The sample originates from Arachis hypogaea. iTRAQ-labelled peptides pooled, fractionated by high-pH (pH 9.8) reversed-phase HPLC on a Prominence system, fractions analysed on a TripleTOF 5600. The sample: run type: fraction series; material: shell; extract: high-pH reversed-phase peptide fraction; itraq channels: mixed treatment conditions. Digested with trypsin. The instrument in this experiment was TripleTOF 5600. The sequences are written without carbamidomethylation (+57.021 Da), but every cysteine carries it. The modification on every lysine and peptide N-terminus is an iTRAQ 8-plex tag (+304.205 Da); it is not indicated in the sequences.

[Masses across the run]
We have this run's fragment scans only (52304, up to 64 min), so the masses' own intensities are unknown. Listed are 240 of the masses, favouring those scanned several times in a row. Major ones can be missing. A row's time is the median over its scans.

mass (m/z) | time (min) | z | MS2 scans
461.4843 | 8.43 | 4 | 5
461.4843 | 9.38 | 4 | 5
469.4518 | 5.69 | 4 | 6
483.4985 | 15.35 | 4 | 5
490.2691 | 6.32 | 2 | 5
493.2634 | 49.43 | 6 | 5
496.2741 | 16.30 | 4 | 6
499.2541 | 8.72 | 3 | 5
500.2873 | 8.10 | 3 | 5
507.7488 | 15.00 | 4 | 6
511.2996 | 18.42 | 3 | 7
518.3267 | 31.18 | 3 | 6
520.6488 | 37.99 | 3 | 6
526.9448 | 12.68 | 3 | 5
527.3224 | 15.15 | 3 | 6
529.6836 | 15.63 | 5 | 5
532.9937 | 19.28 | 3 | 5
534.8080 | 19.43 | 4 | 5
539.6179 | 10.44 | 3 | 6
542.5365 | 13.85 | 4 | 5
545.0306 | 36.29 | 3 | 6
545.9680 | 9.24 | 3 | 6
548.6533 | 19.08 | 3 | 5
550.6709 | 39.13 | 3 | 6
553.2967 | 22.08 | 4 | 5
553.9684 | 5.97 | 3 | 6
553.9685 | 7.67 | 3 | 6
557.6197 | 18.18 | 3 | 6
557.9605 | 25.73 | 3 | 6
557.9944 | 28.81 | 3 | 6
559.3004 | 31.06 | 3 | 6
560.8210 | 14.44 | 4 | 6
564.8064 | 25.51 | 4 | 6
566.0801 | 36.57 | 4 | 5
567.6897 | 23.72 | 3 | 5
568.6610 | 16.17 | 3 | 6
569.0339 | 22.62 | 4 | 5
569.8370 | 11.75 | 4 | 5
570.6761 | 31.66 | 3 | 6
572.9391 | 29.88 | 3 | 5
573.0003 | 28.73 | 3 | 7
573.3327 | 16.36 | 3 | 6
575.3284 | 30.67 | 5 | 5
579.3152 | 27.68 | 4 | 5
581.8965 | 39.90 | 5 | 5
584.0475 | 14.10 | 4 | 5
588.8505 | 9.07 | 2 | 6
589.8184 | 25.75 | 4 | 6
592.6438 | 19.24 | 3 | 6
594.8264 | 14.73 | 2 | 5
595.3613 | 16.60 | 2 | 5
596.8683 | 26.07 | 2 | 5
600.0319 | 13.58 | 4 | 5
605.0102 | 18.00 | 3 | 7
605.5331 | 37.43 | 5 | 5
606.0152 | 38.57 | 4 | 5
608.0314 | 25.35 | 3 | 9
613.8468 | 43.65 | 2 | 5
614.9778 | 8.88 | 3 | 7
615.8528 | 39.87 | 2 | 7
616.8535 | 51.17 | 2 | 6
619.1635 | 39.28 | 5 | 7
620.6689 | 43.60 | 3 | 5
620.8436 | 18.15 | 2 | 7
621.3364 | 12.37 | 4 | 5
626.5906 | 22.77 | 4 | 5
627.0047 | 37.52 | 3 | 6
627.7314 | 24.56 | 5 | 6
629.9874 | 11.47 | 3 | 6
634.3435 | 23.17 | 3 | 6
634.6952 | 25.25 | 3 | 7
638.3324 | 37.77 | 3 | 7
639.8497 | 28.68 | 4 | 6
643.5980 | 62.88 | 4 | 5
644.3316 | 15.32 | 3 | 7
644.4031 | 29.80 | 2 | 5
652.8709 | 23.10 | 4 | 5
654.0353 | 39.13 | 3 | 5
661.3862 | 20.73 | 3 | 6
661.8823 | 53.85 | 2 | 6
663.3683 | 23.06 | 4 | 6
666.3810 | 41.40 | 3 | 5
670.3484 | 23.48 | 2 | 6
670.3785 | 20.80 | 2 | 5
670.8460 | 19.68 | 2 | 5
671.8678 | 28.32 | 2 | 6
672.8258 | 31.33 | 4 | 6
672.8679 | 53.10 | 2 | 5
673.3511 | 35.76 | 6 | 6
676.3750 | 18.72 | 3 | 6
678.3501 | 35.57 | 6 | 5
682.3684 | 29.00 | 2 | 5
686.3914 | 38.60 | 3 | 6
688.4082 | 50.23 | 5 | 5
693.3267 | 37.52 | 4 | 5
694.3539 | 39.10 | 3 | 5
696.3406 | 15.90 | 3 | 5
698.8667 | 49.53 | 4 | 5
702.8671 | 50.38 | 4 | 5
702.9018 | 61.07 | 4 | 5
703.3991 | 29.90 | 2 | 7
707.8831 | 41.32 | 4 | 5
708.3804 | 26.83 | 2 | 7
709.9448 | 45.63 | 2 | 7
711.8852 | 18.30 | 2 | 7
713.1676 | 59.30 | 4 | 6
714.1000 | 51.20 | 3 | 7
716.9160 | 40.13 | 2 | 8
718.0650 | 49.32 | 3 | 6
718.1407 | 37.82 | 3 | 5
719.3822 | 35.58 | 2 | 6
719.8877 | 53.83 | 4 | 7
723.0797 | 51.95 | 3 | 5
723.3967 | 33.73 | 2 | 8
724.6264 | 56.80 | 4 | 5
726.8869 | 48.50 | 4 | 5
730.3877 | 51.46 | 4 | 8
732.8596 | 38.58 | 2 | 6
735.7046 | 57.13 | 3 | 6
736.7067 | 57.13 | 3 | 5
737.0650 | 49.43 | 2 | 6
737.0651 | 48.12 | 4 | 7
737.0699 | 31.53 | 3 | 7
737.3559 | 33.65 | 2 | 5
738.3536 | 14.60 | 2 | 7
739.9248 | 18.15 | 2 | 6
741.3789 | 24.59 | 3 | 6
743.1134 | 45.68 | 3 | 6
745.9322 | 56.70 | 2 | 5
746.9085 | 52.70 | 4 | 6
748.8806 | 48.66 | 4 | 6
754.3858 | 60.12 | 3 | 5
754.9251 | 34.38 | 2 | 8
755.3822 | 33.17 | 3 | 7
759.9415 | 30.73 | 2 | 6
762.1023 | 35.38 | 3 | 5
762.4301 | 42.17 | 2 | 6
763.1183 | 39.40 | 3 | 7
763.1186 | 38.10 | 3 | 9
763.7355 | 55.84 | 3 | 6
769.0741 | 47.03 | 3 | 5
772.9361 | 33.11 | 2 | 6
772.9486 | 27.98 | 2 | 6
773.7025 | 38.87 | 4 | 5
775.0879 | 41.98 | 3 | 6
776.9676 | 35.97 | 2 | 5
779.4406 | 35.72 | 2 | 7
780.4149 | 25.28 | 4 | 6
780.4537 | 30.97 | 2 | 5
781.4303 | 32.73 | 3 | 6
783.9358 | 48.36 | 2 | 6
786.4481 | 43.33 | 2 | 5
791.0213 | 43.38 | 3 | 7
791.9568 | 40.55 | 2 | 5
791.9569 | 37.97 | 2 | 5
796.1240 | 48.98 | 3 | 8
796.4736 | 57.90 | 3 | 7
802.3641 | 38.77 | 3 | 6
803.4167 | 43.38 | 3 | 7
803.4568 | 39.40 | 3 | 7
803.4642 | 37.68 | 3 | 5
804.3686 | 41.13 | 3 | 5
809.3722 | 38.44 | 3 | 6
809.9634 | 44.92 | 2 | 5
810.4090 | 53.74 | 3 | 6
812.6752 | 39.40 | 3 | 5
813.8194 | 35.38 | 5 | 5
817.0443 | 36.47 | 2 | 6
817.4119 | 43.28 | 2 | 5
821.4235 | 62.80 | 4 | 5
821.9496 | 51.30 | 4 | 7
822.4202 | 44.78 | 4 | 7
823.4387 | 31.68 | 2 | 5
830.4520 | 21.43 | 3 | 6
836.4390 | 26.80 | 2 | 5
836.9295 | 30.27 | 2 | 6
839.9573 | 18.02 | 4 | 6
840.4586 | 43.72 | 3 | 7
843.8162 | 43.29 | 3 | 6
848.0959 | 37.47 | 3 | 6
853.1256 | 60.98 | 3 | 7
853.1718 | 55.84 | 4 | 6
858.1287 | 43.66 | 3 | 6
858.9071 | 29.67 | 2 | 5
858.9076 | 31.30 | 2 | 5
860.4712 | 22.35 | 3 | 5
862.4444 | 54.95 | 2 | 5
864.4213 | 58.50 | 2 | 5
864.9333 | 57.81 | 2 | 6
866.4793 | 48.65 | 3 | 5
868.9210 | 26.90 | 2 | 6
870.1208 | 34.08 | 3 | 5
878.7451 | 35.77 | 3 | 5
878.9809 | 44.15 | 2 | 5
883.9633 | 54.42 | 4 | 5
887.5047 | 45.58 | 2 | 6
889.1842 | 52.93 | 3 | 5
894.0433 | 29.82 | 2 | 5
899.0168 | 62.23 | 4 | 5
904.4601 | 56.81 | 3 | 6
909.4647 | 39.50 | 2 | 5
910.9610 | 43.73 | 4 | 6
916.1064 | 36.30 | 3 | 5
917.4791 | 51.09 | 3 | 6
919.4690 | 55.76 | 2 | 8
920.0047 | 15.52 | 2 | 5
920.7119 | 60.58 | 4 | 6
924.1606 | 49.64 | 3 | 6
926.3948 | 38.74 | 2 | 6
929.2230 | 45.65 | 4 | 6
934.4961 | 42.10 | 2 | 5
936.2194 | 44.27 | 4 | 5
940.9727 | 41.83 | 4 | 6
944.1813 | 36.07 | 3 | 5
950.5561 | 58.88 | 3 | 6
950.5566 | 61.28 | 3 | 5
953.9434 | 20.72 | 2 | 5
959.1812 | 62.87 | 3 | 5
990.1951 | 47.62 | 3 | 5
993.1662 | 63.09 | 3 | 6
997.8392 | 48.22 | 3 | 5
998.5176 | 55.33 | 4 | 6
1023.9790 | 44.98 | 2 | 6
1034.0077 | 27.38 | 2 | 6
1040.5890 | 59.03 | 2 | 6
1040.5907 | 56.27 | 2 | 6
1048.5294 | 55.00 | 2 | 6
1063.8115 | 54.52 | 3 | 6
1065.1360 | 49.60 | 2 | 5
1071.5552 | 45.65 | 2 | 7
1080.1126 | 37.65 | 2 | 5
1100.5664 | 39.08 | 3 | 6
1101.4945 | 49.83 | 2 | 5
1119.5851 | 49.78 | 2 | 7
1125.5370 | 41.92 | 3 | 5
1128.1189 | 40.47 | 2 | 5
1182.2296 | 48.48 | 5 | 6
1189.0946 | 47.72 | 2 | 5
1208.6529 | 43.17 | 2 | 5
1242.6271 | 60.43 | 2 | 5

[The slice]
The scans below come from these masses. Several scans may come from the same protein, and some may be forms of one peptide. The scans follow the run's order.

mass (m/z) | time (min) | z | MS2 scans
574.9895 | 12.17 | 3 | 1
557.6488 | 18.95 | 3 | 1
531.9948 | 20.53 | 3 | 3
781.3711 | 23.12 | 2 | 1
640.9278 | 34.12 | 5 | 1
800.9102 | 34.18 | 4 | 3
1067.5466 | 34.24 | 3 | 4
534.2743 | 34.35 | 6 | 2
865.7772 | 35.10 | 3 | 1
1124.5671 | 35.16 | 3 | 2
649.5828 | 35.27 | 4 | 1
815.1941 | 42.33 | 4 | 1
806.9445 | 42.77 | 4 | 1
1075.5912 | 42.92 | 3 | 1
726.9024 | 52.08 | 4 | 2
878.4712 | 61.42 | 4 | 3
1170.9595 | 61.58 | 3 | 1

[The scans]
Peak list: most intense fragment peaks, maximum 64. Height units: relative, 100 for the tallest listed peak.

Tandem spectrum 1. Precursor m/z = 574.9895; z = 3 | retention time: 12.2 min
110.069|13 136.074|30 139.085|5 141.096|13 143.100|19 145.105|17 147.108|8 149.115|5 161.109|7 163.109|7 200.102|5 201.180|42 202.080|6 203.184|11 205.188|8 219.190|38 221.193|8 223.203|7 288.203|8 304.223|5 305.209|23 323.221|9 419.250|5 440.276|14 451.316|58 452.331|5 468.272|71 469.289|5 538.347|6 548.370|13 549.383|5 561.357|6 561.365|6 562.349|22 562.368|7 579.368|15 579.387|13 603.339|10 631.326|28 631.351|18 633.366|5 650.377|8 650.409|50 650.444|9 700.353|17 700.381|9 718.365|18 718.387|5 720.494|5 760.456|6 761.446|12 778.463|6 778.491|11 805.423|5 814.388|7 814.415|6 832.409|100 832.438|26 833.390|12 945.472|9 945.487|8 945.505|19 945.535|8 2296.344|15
Annotated peaks: Y immonium = 136.074 | QA internal = 200.102 | SN internal = 202.080 | tag ion = 305.209 | a1 = 440.276 | y1 = 451.316 | b1 = 468.272 | y2-H2O = 561.365 | y2-NH3 = 562.349 | y2 = 579.368 | a2 = 603.339 | b2 = 631.326 | y3 = 650.409 | b3-H2O = 700.353 | b3 = 718.365 | y4-H2O = 760.456 | y4-NH3 = 761.446 | y4 = 778.463 | b4-H2O = 814.388 | b4 = 832.409 | b5 = 945.505
Interpretation: YYSNLQAQK (firm, 99%)

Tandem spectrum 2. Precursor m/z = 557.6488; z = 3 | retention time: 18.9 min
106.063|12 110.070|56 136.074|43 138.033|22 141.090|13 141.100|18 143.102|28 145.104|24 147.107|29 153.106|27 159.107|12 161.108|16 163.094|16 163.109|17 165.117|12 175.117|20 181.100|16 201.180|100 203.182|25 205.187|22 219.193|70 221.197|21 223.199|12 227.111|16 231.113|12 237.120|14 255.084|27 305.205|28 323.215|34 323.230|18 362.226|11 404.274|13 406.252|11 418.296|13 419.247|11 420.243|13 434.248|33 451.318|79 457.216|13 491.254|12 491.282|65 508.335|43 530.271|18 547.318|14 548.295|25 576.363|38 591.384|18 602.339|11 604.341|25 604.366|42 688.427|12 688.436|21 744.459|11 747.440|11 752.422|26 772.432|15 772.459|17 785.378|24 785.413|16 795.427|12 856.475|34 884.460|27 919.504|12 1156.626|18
Annotated peaks: b1 = 434.248 | y1 = 451.318 | b2 = 491.282 | y2 = 508.335 | a3 = 576.363 | b3 = 604.366 | y4-CH4SO = 688.427 | y4 = 752.422 | b5 = 772.459 | b6 = 919.504 | b9-CH4SO = 1156.626
Interpretation: EGLPAFPM[+15.9949]GK (firm, 99%)

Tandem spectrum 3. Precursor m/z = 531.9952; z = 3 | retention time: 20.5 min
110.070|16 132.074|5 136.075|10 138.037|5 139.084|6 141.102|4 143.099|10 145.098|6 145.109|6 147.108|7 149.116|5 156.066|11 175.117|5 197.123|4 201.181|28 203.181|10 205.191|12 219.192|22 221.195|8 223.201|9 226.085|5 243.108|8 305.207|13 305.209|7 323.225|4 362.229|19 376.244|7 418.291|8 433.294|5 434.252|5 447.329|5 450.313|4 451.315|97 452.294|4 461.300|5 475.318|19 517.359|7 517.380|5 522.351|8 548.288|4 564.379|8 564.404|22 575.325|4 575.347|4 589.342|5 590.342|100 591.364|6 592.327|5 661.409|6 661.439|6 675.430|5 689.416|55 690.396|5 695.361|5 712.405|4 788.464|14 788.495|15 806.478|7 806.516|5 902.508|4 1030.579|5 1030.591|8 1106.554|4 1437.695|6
Annotated peaks: NQ internal = 243.108 | tag ion = 305.209 | b1 = 362.229 | a2 = 447.329 | y1 = 451.315 | b2 = 475.318 | y2 = 564.404 | b3 = 590.342 | y3-NH3 = 675.430 | b4 = 689.416 | b5 = 788.495 | y4 = 806.516 | b6 = 902.508 | b7 = 1030.579
Interpretation: GLDVVNQIK (firm, 99%)

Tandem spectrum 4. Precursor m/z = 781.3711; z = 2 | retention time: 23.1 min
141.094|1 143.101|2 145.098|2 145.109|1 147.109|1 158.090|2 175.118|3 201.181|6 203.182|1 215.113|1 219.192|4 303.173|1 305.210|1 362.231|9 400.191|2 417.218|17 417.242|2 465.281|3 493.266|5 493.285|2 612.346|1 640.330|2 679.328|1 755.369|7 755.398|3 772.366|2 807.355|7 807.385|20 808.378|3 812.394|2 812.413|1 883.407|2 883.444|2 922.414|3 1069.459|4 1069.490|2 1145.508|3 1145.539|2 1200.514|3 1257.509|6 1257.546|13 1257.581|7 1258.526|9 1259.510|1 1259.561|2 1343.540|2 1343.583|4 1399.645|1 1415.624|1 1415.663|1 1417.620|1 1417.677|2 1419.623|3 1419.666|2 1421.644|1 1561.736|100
Annotated peaks: y1-NH3 = 158.090 | y1 = 175.118 | y2-NH3 = 215.113 | y3 = 303.173 | tag ion = 305.210 | b1 = 362.231 | y4-NH3 = 400.191 | y4 = 417.218 | a2 = 465.281 | b2 = 493.266 | a3 = 612.346 | y6 = 679.328 | b4 = 755.369 | p-H2O(2+) = 772.366 | y8 = 807.385 | b5 = 812.394 | b6 = 883.444 | y9 = 922.414 | y10 = 1069.459 | b8 = 1145.539 | y11 = 1200.514 | b9 = 1259.561 | p = 1561.736
Interpretation: GMFDGAFDNAGR (firm, 99%)

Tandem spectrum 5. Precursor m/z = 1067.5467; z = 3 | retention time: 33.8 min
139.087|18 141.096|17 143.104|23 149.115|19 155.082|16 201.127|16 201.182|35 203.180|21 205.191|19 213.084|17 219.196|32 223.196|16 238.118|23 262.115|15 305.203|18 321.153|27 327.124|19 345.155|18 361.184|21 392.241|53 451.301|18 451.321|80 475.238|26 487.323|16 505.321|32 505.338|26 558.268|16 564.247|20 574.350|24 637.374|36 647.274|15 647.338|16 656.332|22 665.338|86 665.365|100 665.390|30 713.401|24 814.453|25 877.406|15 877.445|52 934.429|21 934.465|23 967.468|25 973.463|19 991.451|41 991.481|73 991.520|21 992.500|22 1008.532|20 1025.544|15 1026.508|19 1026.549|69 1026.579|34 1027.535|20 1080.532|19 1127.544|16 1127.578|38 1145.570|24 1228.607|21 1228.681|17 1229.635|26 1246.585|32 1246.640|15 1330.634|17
Annotated peaks: GP internal = 155.082 | b1 = 392.241 | y1 = 451.321 | b2-H2O = 487.323 | b2 = 505.321 | a3 = 637.374 | b3-H2O = 647.338 | b3 = 665.365 | y3 = 713.401 | y4 = 814.453 | b5 = 877.445 | b6 = 934.465 | b7-H2O = 973.463 | b7 = 991.481 | y6-H2O = 1008.532 | y6 = 1026.549 | b9-H2O = 1127.544 | y7 = 1127.578 | b9 = 1145.570 | b10-H2O = 1228.607 | b10 = 1246.585 | b11-NH3 = 1330.634
Interpretation: SLCPN[+0.9840]GGPGTTVANLDLTTPDTFDK (firm, 98%)

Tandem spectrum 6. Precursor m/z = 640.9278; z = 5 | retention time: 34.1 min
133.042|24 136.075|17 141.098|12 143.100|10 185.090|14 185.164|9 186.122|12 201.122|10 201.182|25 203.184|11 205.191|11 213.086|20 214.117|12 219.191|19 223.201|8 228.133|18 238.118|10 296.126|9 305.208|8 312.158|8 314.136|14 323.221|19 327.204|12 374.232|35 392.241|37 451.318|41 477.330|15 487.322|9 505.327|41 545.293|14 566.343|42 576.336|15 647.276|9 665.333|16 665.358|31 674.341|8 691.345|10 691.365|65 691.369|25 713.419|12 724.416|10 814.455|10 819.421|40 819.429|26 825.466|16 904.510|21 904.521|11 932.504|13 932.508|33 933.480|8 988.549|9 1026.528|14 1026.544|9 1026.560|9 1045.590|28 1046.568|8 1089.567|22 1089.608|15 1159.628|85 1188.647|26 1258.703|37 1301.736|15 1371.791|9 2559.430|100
The same neutral mass as scan 5, in a different charge state and at about the same time. A modification may sit on another residue here, which would move the fragments between the two sites. Shared peaks include that scan's b1, b2, b3, y1, y4 and y6.
Annotated peaks: C(cam) immonium = 133.042 | b1 = 392.241 | y1 = 451.318 | a2 = 477.330 | b2-H2O = 487.322 | b2 = 505.327 | y2 = 566.343 | b3 = 665.358 | y3 = 713.419 | y4 = 814.455 | b6 = 933.480 | y6 = 1026.544
Interpretation: SLCPNGGPGTTVAN[+0.9840]LDLTTPDTFDK (tentative, 50%) or SLCPN[+0.9840]GGPGTTVANLDLTTPDTFDK (speculative, 20%) or SLCPNGGPGTTVANLDLTTPDTFDK via the M+1 peak (speculative, 20%)
The 1 Da shift has two readings: isotope or deamidation.

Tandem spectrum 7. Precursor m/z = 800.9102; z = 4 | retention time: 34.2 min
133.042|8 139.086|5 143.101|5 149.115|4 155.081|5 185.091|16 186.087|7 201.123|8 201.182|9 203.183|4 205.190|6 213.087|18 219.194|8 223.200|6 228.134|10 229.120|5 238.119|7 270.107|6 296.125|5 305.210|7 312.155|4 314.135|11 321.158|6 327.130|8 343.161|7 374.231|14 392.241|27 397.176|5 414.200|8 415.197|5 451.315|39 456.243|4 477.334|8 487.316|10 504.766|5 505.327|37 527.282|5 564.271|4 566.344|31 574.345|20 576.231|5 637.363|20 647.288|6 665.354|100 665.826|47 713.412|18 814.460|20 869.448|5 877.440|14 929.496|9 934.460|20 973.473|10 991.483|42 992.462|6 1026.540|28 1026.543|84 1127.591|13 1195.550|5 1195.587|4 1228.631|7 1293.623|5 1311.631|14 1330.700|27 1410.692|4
Same neutral mass as scan 5, in a different charge state and at about the same time. The peaks in common include that scan's b5, b6, b7, y1, y3, y4, y6 and y7.
Annotated peaks: C(cam) immonium = 133.042 | GP internal = 155.081 | PN[+0.9840]-CO internal = 185.091 | AN internal = 186.087 | TV internal = 201.123 | PN[+0.9840] internal = 213.087 | NL internal = 228.134 | LD internal = 229.120 | PN[+0.9840]G internal = 270.107 | TPD-H2O internal = 296.125 | tag ion = 305.210 | TPD internal = 314.135 | PN[+0.9840]GG internal = 327.130 | NLD internal = 343.161 | b1 = 392.241 | ANLD internal = 414.200 | y1 = 451.315 | y5-H2O(2+) = 456.243 | a2 = 477.334 | b2-H2O = 487.316 | y6-H2O(2+) = 504.766 | b2 = 505.327 | PGTTVA internal = 527.282 | y2 = 566.344 | PDTFD internal = 576.231 | a3 = 637.363 | b3 = 665.354 | y3 = 713.412 | y4 = 814.460 | y13-NH3(2+) = 869.448 | b5 = 877.440 | y5 = 929.496 | b6 = 934.460 | b7-H2O = 973.473 | b7 = 991.483 | y6 = 1026.540 | y7 = 1127.591 | y8 = 1228.631
Interpretation: SLCPN[+0.9840]GGPGTTVANLDLTTPDTFDK (firm, 98%)

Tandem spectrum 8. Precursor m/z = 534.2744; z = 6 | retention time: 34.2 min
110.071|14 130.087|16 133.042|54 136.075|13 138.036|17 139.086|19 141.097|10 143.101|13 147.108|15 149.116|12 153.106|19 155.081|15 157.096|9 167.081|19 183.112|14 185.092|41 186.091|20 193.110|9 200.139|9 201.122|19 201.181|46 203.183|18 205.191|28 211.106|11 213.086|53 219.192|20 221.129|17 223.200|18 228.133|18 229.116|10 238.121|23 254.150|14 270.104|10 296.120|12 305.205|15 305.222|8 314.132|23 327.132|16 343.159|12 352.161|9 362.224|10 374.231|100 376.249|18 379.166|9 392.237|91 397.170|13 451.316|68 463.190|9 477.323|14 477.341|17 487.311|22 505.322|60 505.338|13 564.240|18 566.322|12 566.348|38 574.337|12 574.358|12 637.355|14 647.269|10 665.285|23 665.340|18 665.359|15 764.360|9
Annotated peaks: nothing assigned
Interpretation: unknown

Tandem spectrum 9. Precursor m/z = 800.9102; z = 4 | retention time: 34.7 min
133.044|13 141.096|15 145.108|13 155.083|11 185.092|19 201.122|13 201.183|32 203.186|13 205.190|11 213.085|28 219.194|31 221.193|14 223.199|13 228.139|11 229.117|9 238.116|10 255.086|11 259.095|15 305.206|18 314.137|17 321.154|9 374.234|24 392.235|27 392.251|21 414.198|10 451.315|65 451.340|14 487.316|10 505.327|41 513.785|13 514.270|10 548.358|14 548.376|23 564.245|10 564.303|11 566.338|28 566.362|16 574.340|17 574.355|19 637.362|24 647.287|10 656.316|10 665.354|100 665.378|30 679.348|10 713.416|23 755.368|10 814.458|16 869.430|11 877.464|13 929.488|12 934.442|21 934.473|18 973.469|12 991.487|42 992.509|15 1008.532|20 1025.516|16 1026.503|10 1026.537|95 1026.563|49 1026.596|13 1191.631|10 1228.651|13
The same precursor as scan 7 and at about the same time. Recurring here: that scan's b7, y1, y2, y3, y4, y5, y6 and y8.
Annotated peaks: C(cam) immonium = 133.044 | GP internal = 155.083 | PN[+0.9840]-CO internal = 185.092 | TV internal = 201.122 | PN[+0.9840] internal = 213.085 | LD internal = 229.117 | TPD internal = 314.137 | b1 = 392.251 | ANLD internal = 414.198 | y1 = 451.315 | b2-H2O = 487.316 | b2 = 505.327 | y7(2+) = 564.303 | y2 = 566.338 | a3 = 637.362 | b3 = 665.354 | y3 = 713.416 | y4 = 814.458 | y13-NH3(2+) = 869.430 | y5 = 929.488 | b6 = 934.473 | b7-H2O = 973.469 | b7 = 991.487 | y6-H2O = 1008.532 | y6 = 1026.537 | y8 = 1228.651
Interpretation: SLCPN[+0.9840]GGPGTTVANLDLTTPDTFDK (good, 95%)

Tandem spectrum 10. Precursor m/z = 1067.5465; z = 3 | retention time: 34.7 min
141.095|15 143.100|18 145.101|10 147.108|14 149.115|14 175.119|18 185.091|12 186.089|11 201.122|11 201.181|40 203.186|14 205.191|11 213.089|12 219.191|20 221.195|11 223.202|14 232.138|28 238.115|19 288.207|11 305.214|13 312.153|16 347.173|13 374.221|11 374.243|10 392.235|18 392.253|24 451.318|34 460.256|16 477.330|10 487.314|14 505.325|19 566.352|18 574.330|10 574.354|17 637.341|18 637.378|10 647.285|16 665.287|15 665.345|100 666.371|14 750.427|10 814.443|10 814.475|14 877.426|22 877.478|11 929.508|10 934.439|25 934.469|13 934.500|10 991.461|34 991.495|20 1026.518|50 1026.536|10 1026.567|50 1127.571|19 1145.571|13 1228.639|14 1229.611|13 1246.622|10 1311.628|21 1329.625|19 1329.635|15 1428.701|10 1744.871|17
Same precursor as scan 5. Shared peaks include scan 5's b2, b5, b6, b7, b9, y1, y6 and y7.
Annotated peaks: tag ion = 305.214 | y1 = 451.318 | a2 = 477.330 | b2-H2O = 487.314 | b2 = 505.325 | y2 = 566.352 | y4 = 814.475 | b5 = 877.426 | b6 = 934.469 | b7 = 991.495 | y6 = 1026.536 | y7 = 1127.571 | b9 = 1145.571 | y8 = 1228.639 | b10 = 1246.622 | b11-H2O = 1329.635 | b12-H2O = 1428.701 | b15 = 1744.871
Interpretation: SLCPN[+0.9840]GGPGTTVANLDLTTPDTFDK (firm, 98%)

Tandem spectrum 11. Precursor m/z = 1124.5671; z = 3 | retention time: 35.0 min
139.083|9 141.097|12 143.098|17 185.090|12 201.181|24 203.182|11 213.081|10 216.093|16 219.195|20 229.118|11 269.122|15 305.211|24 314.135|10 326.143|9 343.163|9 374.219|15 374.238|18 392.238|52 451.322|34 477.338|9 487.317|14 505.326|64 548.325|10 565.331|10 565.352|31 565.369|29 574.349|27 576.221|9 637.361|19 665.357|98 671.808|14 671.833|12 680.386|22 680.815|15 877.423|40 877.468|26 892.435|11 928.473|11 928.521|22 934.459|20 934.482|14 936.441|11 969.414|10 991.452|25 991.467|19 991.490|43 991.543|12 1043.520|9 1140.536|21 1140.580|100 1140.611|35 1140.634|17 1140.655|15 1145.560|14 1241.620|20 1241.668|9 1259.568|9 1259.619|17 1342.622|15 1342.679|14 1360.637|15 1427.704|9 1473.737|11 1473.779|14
Annotated peaks: LD internal = 229.118 | PGN internal = 269.122 | tag ion = 305.211 | TPD internal = 314.135 | GPGN internal = 326.143 | b1 = 392.238 | y1 = 451.322 | a2 = 477.338 | b2-H2O = 487.317 | b2 = 505.326 | y2-NH3 = 548.325 | y2 = 565.369 | a3 = 637.361 | b3 = 665.357 | y9(2+) = 671.833 | y3 = 680.386 | b5 = 877.423 | y5 = 928.521 | b6 = 934.459 | b7 = 991.490 | y6 = 1043.520 | y7 = 1140.580 | b9 = 1145.560 | y8 = 1241.620 | b10 = 1259.619 | b11-H2O = 1342.622 | y9 = 1342.679 | b11 = 1360.637 | b12 = 1473.737
Interpretation: SICPN[+0.9840]GGPGNTLTNLDLTTPDTFDNK (firm, 98%)

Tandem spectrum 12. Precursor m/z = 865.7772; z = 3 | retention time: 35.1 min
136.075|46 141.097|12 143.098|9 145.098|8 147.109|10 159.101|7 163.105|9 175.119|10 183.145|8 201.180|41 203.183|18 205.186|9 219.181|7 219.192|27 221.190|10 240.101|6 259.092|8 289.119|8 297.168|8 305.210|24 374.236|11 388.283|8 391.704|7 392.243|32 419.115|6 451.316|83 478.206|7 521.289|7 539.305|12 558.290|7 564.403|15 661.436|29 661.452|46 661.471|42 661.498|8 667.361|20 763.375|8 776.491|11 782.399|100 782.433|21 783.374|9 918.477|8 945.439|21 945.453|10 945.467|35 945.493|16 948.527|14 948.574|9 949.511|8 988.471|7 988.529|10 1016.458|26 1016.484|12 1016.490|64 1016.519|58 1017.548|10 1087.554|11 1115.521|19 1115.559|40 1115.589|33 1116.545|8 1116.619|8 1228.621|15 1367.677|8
Annotated peaks: Y immonium = 136.075 | tag ion = 305.210 | b1 = 392.243 | y1 = 451.316 | b2 = 539.305 | y2 = 564.403 | y3 = 661.452 | b3 = 667.361 | y4 = 776.491 | b4 = 782.399 | b5 = 945.467 | y6 = 948.527 | b6 = 1016.490 | b7 = 1115.559 | y10 = 1367.677
Interpretation: SFQDYAVISSNMGDDPLK (firm, 99%)

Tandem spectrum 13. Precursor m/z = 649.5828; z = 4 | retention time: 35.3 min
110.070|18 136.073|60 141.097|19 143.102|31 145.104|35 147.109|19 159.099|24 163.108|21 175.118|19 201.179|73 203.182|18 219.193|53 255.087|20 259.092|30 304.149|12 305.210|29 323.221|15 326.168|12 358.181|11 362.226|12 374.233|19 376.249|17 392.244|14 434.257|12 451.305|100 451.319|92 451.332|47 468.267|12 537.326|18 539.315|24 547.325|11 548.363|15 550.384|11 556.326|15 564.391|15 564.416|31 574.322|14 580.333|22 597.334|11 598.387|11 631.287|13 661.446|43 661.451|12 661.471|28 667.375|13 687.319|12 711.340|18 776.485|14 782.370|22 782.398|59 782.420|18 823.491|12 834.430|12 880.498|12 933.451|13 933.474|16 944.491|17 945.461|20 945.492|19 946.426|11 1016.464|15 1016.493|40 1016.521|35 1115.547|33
The same neutral mass as scan 12, at another charge and at about the same time. Shared peaks include that scan's b3, b4, b5, b6, b7, y1, y3 and y4.
Annotated peaks: Y immonium = 136.073 | DPL internal = 326.168 | b1 = 392.244 | y1 = 451.319 | b2 = 539.315 | y3 = 661.451 | b3 = 667.375 | y4 = 776.485 | b4 = 782.398 | b5 = 945.461 | b6 = 1016.493 | b7 = 1115.547
Interpretation: SFQDYAVISSNMGDDPLK (firm, 99%)

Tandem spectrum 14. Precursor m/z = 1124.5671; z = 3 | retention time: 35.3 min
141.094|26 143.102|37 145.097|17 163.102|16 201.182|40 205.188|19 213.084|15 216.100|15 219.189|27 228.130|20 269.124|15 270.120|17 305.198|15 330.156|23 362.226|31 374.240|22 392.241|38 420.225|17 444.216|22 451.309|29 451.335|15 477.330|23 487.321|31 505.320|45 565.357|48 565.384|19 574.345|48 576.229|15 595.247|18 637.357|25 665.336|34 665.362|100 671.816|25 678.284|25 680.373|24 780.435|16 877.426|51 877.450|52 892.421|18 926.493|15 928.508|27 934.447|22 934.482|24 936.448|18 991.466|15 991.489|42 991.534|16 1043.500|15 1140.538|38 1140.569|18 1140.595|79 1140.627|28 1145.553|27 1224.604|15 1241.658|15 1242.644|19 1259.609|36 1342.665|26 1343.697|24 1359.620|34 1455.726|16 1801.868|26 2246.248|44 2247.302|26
Same precursor as scan 11 and at about the same time. Shared peaks include that scan's b6, b7, b9, b10, y2, y5, y7 and y9.
Annotated peaks: PGN internal = 269.124 | b1 = 392.241 | a2 = 477.330 | b2-H2O = 487.321 | b2 = 505.320 | y2 = 565.357 | PDTFD internal = 576.229 | a3 = 637.357 | b3 = 665.362 | b5 = 877.450 | y5 = 928.508 | b6 = 934.447 | b7 = 991.489 | y7 = 1140.595 | b9 = 1145.553 | y8-NH3 = 1224.604 | b10 = 1259.609 | y9 = 1342.665 | b12-H2O = 1455.726
Interpretation: SICPN[+0.9840]GGPGNTLTNLDLTTPDTFDNK (good, 90%)

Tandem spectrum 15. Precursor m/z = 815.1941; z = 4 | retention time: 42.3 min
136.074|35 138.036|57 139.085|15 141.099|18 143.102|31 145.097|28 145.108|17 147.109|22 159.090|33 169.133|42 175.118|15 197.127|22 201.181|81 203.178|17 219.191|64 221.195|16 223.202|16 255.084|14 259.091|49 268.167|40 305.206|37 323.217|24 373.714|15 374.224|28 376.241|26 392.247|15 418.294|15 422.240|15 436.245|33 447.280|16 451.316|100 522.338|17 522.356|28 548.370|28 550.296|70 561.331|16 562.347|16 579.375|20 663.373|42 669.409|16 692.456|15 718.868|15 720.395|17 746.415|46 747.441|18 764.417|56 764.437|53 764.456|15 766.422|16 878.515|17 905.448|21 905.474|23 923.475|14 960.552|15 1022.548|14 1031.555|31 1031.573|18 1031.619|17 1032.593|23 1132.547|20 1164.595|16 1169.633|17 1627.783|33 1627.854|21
Annotated peaks: W immonium = 159.090 | b2 = 447.280 | y1 = 451.316 | b3 = 561.331 | y2-NH3 = 562.347 | y2 = 579.375 | y3 = 692.456 | b7-H2O = 905.474 | b7 = 923.475 | b8 = 1022.548 | b9 = 1169.633
Interpretation: AANSTSSVFVTPTPGMPVSQIWIQK via the M+3 peak (fair, 70%) or AANSTSSVFVTPTPGMPVSQ[+0.9840]IWIQK via the M+2 peak (speculative, 15%)
The 1 Da shift has two readings: isotope or deamidation.

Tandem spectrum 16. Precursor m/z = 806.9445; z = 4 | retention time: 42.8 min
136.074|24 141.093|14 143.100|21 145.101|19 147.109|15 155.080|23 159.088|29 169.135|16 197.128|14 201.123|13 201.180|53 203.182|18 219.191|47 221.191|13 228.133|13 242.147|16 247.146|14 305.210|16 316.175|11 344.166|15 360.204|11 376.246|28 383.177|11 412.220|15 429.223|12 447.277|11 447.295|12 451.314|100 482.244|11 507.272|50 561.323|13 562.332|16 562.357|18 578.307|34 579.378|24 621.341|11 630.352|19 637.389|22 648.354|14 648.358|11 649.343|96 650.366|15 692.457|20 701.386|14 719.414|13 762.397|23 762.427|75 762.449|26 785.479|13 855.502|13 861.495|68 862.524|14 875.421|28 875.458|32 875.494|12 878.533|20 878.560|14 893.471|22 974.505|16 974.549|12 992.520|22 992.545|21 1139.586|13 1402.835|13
Annotated peaks: W immonium = 159.088 | tag ion = 305.210 | b1 = 376.246 | PVSQ internal = 412.220 | b2 = 447.295 | y1 = 451.314 | b3 = 561.323 | y2-NH3 = 562.357 | y2 = 579.378 | b4-H2O = 630.352 | b4 = 648.358 | y3 = 692.457 | b5-H2O = 701.386 | y4-NH3 = 861.495 | b7-H2O = 875.458 | y4 = 878.533 | b7 = 893.471 | b8-H2O = 974.505 | b8 = 992.520 | b9 = 1139.586 | y9 = 1402.835
Interpretation: AANSASSVFVTPTPGMPVSQIWIQK (firm, 99%)
Another precursor seems to contribute: SDAAIVQDSELQAFWK (3+), giving b2 = 507.272 | b3 = 578.307 | y2 = 637.389 | b4 = 649.343 | b5 = 762.427 | y4 = 855.502

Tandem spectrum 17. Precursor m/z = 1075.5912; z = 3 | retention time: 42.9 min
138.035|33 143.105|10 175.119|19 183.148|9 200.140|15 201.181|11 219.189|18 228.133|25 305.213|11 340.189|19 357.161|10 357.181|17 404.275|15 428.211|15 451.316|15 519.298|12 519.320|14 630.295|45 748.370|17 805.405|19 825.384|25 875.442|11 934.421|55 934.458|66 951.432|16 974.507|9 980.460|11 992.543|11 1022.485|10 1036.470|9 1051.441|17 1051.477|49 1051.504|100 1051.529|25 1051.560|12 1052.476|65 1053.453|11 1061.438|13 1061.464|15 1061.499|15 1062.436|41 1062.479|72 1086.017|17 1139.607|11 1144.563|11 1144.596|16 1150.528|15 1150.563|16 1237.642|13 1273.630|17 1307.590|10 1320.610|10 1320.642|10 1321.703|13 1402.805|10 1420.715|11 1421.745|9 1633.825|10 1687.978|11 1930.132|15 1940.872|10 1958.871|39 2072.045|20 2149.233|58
Annotated peaks: tag ion = 305.213 | y1 = 451.316 | b7-H2O = 875.442 | b8-H2O = 974.507 | b8 = 992.543 | b9 = 1139.607 | b11-H2O = 1321.703 | y12 = 1687.978
Interpretation: AANSASSVFVTPTPGMPVSQIWIQK (tentative, 60%) or VVVMLSRKPGHMEEPTRPGVPGSR (speculative, 10%)
Another sequence also explains some of the peaks.

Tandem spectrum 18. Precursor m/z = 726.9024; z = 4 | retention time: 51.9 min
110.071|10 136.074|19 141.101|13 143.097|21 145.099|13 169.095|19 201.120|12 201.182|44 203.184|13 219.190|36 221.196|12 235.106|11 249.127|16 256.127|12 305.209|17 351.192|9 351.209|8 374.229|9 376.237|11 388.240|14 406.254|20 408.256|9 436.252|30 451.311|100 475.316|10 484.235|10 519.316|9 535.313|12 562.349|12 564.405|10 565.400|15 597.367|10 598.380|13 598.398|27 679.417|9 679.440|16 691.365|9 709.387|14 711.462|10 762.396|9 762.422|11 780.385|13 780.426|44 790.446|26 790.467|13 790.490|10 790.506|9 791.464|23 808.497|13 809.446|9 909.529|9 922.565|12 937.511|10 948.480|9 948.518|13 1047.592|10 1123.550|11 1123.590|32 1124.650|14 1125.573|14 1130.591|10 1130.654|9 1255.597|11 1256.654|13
Annotated peaks: SAP internal = 256.127 | a1 = 408.256 | b1 = 436.252 | y1 = 451.311 | PASLD internal = 484.235 | b2 = 535.313 | y2 = 598.380 | b4-H2O = 691.365 | b4 = 709.387 | y3 = 711.462 | b5-H2O = 762.422 | b5 = 780.426 | b7 = 948.518 | b8 = 1047.592
Interpretation: MVSSAPAVTLPASLDFNTSIFK (good, 90%)

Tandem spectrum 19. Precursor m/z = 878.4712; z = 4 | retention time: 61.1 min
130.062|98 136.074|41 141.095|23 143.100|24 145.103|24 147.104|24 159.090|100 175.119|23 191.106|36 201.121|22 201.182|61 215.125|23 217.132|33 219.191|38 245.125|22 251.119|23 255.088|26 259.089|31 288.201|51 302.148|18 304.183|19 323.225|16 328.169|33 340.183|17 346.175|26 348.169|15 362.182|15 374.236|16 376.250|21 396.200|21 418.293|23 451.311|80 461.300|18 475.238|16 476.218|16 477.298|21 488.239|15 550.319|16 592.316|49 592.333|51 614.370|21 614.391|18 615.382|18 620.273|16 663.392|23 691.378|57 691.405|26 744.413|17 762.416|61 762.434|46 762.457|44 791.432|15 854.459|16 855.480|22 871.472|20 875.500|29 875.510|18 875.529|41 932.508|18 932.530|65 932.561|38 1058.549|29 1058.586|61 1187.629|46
Annotated peaks: Y immonium = 136.074 | W immonium = 159.090 | PFT internal = 346.175 | b1 = 376.250 | y1 = 451.311 | b2 = 477.298 | b3 = 592.316 | y2 = 614.391 | a4 = 663.392 | b4 = 691.405 | b5-H2O = 744.413 | b5 = 762.434 | y4-NH3 = 854.459 | y4 = 871.472 | b6 = 875.510 | b7 = 932.530 | b9-H2O = 1187.629
Interpretation: ATDVALGWSVALGSPFTFATTLEQEYK (good, 90%)

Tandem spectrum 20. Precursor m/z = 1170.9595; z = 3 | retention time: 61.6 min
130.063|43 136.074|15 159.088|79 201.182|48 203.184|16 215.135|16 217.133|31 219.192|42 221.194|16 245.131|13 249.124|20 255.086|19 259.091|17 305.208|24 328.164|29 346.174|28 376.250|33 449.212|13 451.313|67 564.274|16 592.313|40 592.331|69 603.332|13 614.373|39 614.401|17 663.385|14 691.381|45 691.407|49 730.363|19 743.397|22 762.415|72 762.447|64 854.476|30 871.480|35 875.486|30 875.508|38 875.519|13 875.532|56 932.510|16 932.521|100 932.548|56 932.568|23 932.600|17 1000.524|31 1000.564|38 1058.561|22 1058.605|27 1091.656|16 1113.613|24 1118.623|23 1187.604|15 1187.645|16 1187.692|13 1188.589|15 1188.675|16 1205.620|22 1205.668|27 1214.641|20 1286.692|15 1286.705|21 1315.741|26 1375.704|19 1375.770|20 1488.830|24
Same neutral mass as scan 19, in a different charge state and at about the same time. Recurring here: scan 19's b1, b6, b7, y1 and y4.
Annotated peaks: Y immonium = 136.074 | PFT-H2O internal = 328.164 | PFT internal = 346.174 | b1 = 376.250 | y1 = 451.313 | b3 = 592.331 | y2 = 614.373 | b4 = 691.381 | b5 = 762.415 | y4 = 871.480 | b6 = 875.519 | b7 = 932.548 | y5 = 1000.524 | y6 = 1113.613 | b8 = 1118.623 | b9-H2O = 1187.645 | b9 = 1205.668 | y7 = 1214.641 | b10-H2O = 1286.705 | b11 = 1375.770 | b12 = 1488.830
Interpretation: ATDVALGWSVALGSPFTFATTLEQEYK (firm, 99%)

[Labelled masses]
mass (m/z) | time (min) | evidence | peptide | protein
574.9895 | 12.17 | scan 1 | YYSNLQAQK | peroxidase (A0A445DIV1)
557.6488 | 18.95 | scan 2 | EGLPAFPM[+15.9949]GK | Ketol-acid reductoisomerase, chloroplastic (A0A445BXM8)
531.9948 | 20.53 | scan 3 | GLDVVNQIK | peroxidase (A0A445DIV1)
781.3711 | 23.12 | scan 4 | GMFDGAFDNAGR | Coatomer subunit alpha (A0A445BGN3)
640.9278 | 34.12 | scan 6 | SLCPNGGPGTTVAN[+0.9840]LDLTTPDTFDK (uncertain) | peroxidase (A0A445DIV1)
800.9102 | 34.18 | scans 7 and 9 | SLCPN[+0.9840]GGPGTTVANLDLTTPDTFDK | peroxidase (A0A445DIV1)
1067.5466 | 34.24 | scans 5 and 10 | SLCPN[+0.9840]GGPGTTVANLDLTTPDTFDK | peroxidase (A0A445DIV1)
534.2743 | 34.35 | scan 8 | unassigned | -
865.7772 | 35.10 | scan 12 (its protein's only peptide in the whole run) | SFQDYAVISSNMGDDPLK | DUF7725 domain-containing protein (A0A444X467) (rests on one peptide)
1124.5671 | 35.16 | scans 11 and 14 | SICPN[+0.9840]GGPGNTLTNLDLTTPDTFDNK | a variant or close relative of peroxidase (A0A445DIV1)
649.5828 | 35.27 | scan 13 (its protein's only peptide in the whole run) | SFQDYAVISSNMGDDPLK | DUF7725 domain-containing protein (A0A444X467) (rests on one peptide)
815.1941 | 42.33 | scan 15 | AANSTSSVFVTPTPGMPVSQIWIQK via the M+3 peak (uncertain) | Coatomer subunit alpha (A0A445BGN3)
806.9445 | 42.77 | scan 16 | AANSASSVFVTPTPGMPVSQIWIQK | a variant or close relative of Coatomer subunit alpha (A0A445BGN3)
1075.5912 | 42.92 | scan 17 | AANSASSVFVTPTPGMPVSQIWIQK (uncertain) | a variant or close relative of Coatomer subunit alpha (A0A445BGN3), if the peptide is right
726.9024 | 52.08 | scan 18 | MVSSAPAVTLPASLDFNTSIFK | a variant or close relative of Ketol-acid reductoisomerase, chloroplastic (A0A445BXM8)
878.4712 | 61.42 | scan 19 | ATDVALGWSVALGSPFTFATTLEQEYK | Ketol-acid reductoisomerase, chloroplastic (A0A445BXM8)
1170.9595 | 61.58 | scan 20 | ATDVALGWSVALGSPFTFATTLEQEYK | Ketol-acid reductoisomerase, chloroplastic (A0A445BXM8)

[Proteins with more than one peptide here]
- Scans 1, 3, 5, 6, 7, 9, 10, 11 and 14: 4 peptides of peroxidase (Ahy_A04g020868, A0A445DIV1) or of its close relatives.
- Scans 2, 18, 19 and 20: 3 peptides of Ketol-acid reductoisomerase, chloroplastic (Ahy_A08g039902, A0A445BXM8) or of its close relatives.
- Scans 4, 15 and 16: 3 peptides of Coatomer subunit alpha (Ahy_A09g042704, A0A445BGN3) or of its close relatives. Scan 17 may belong here too.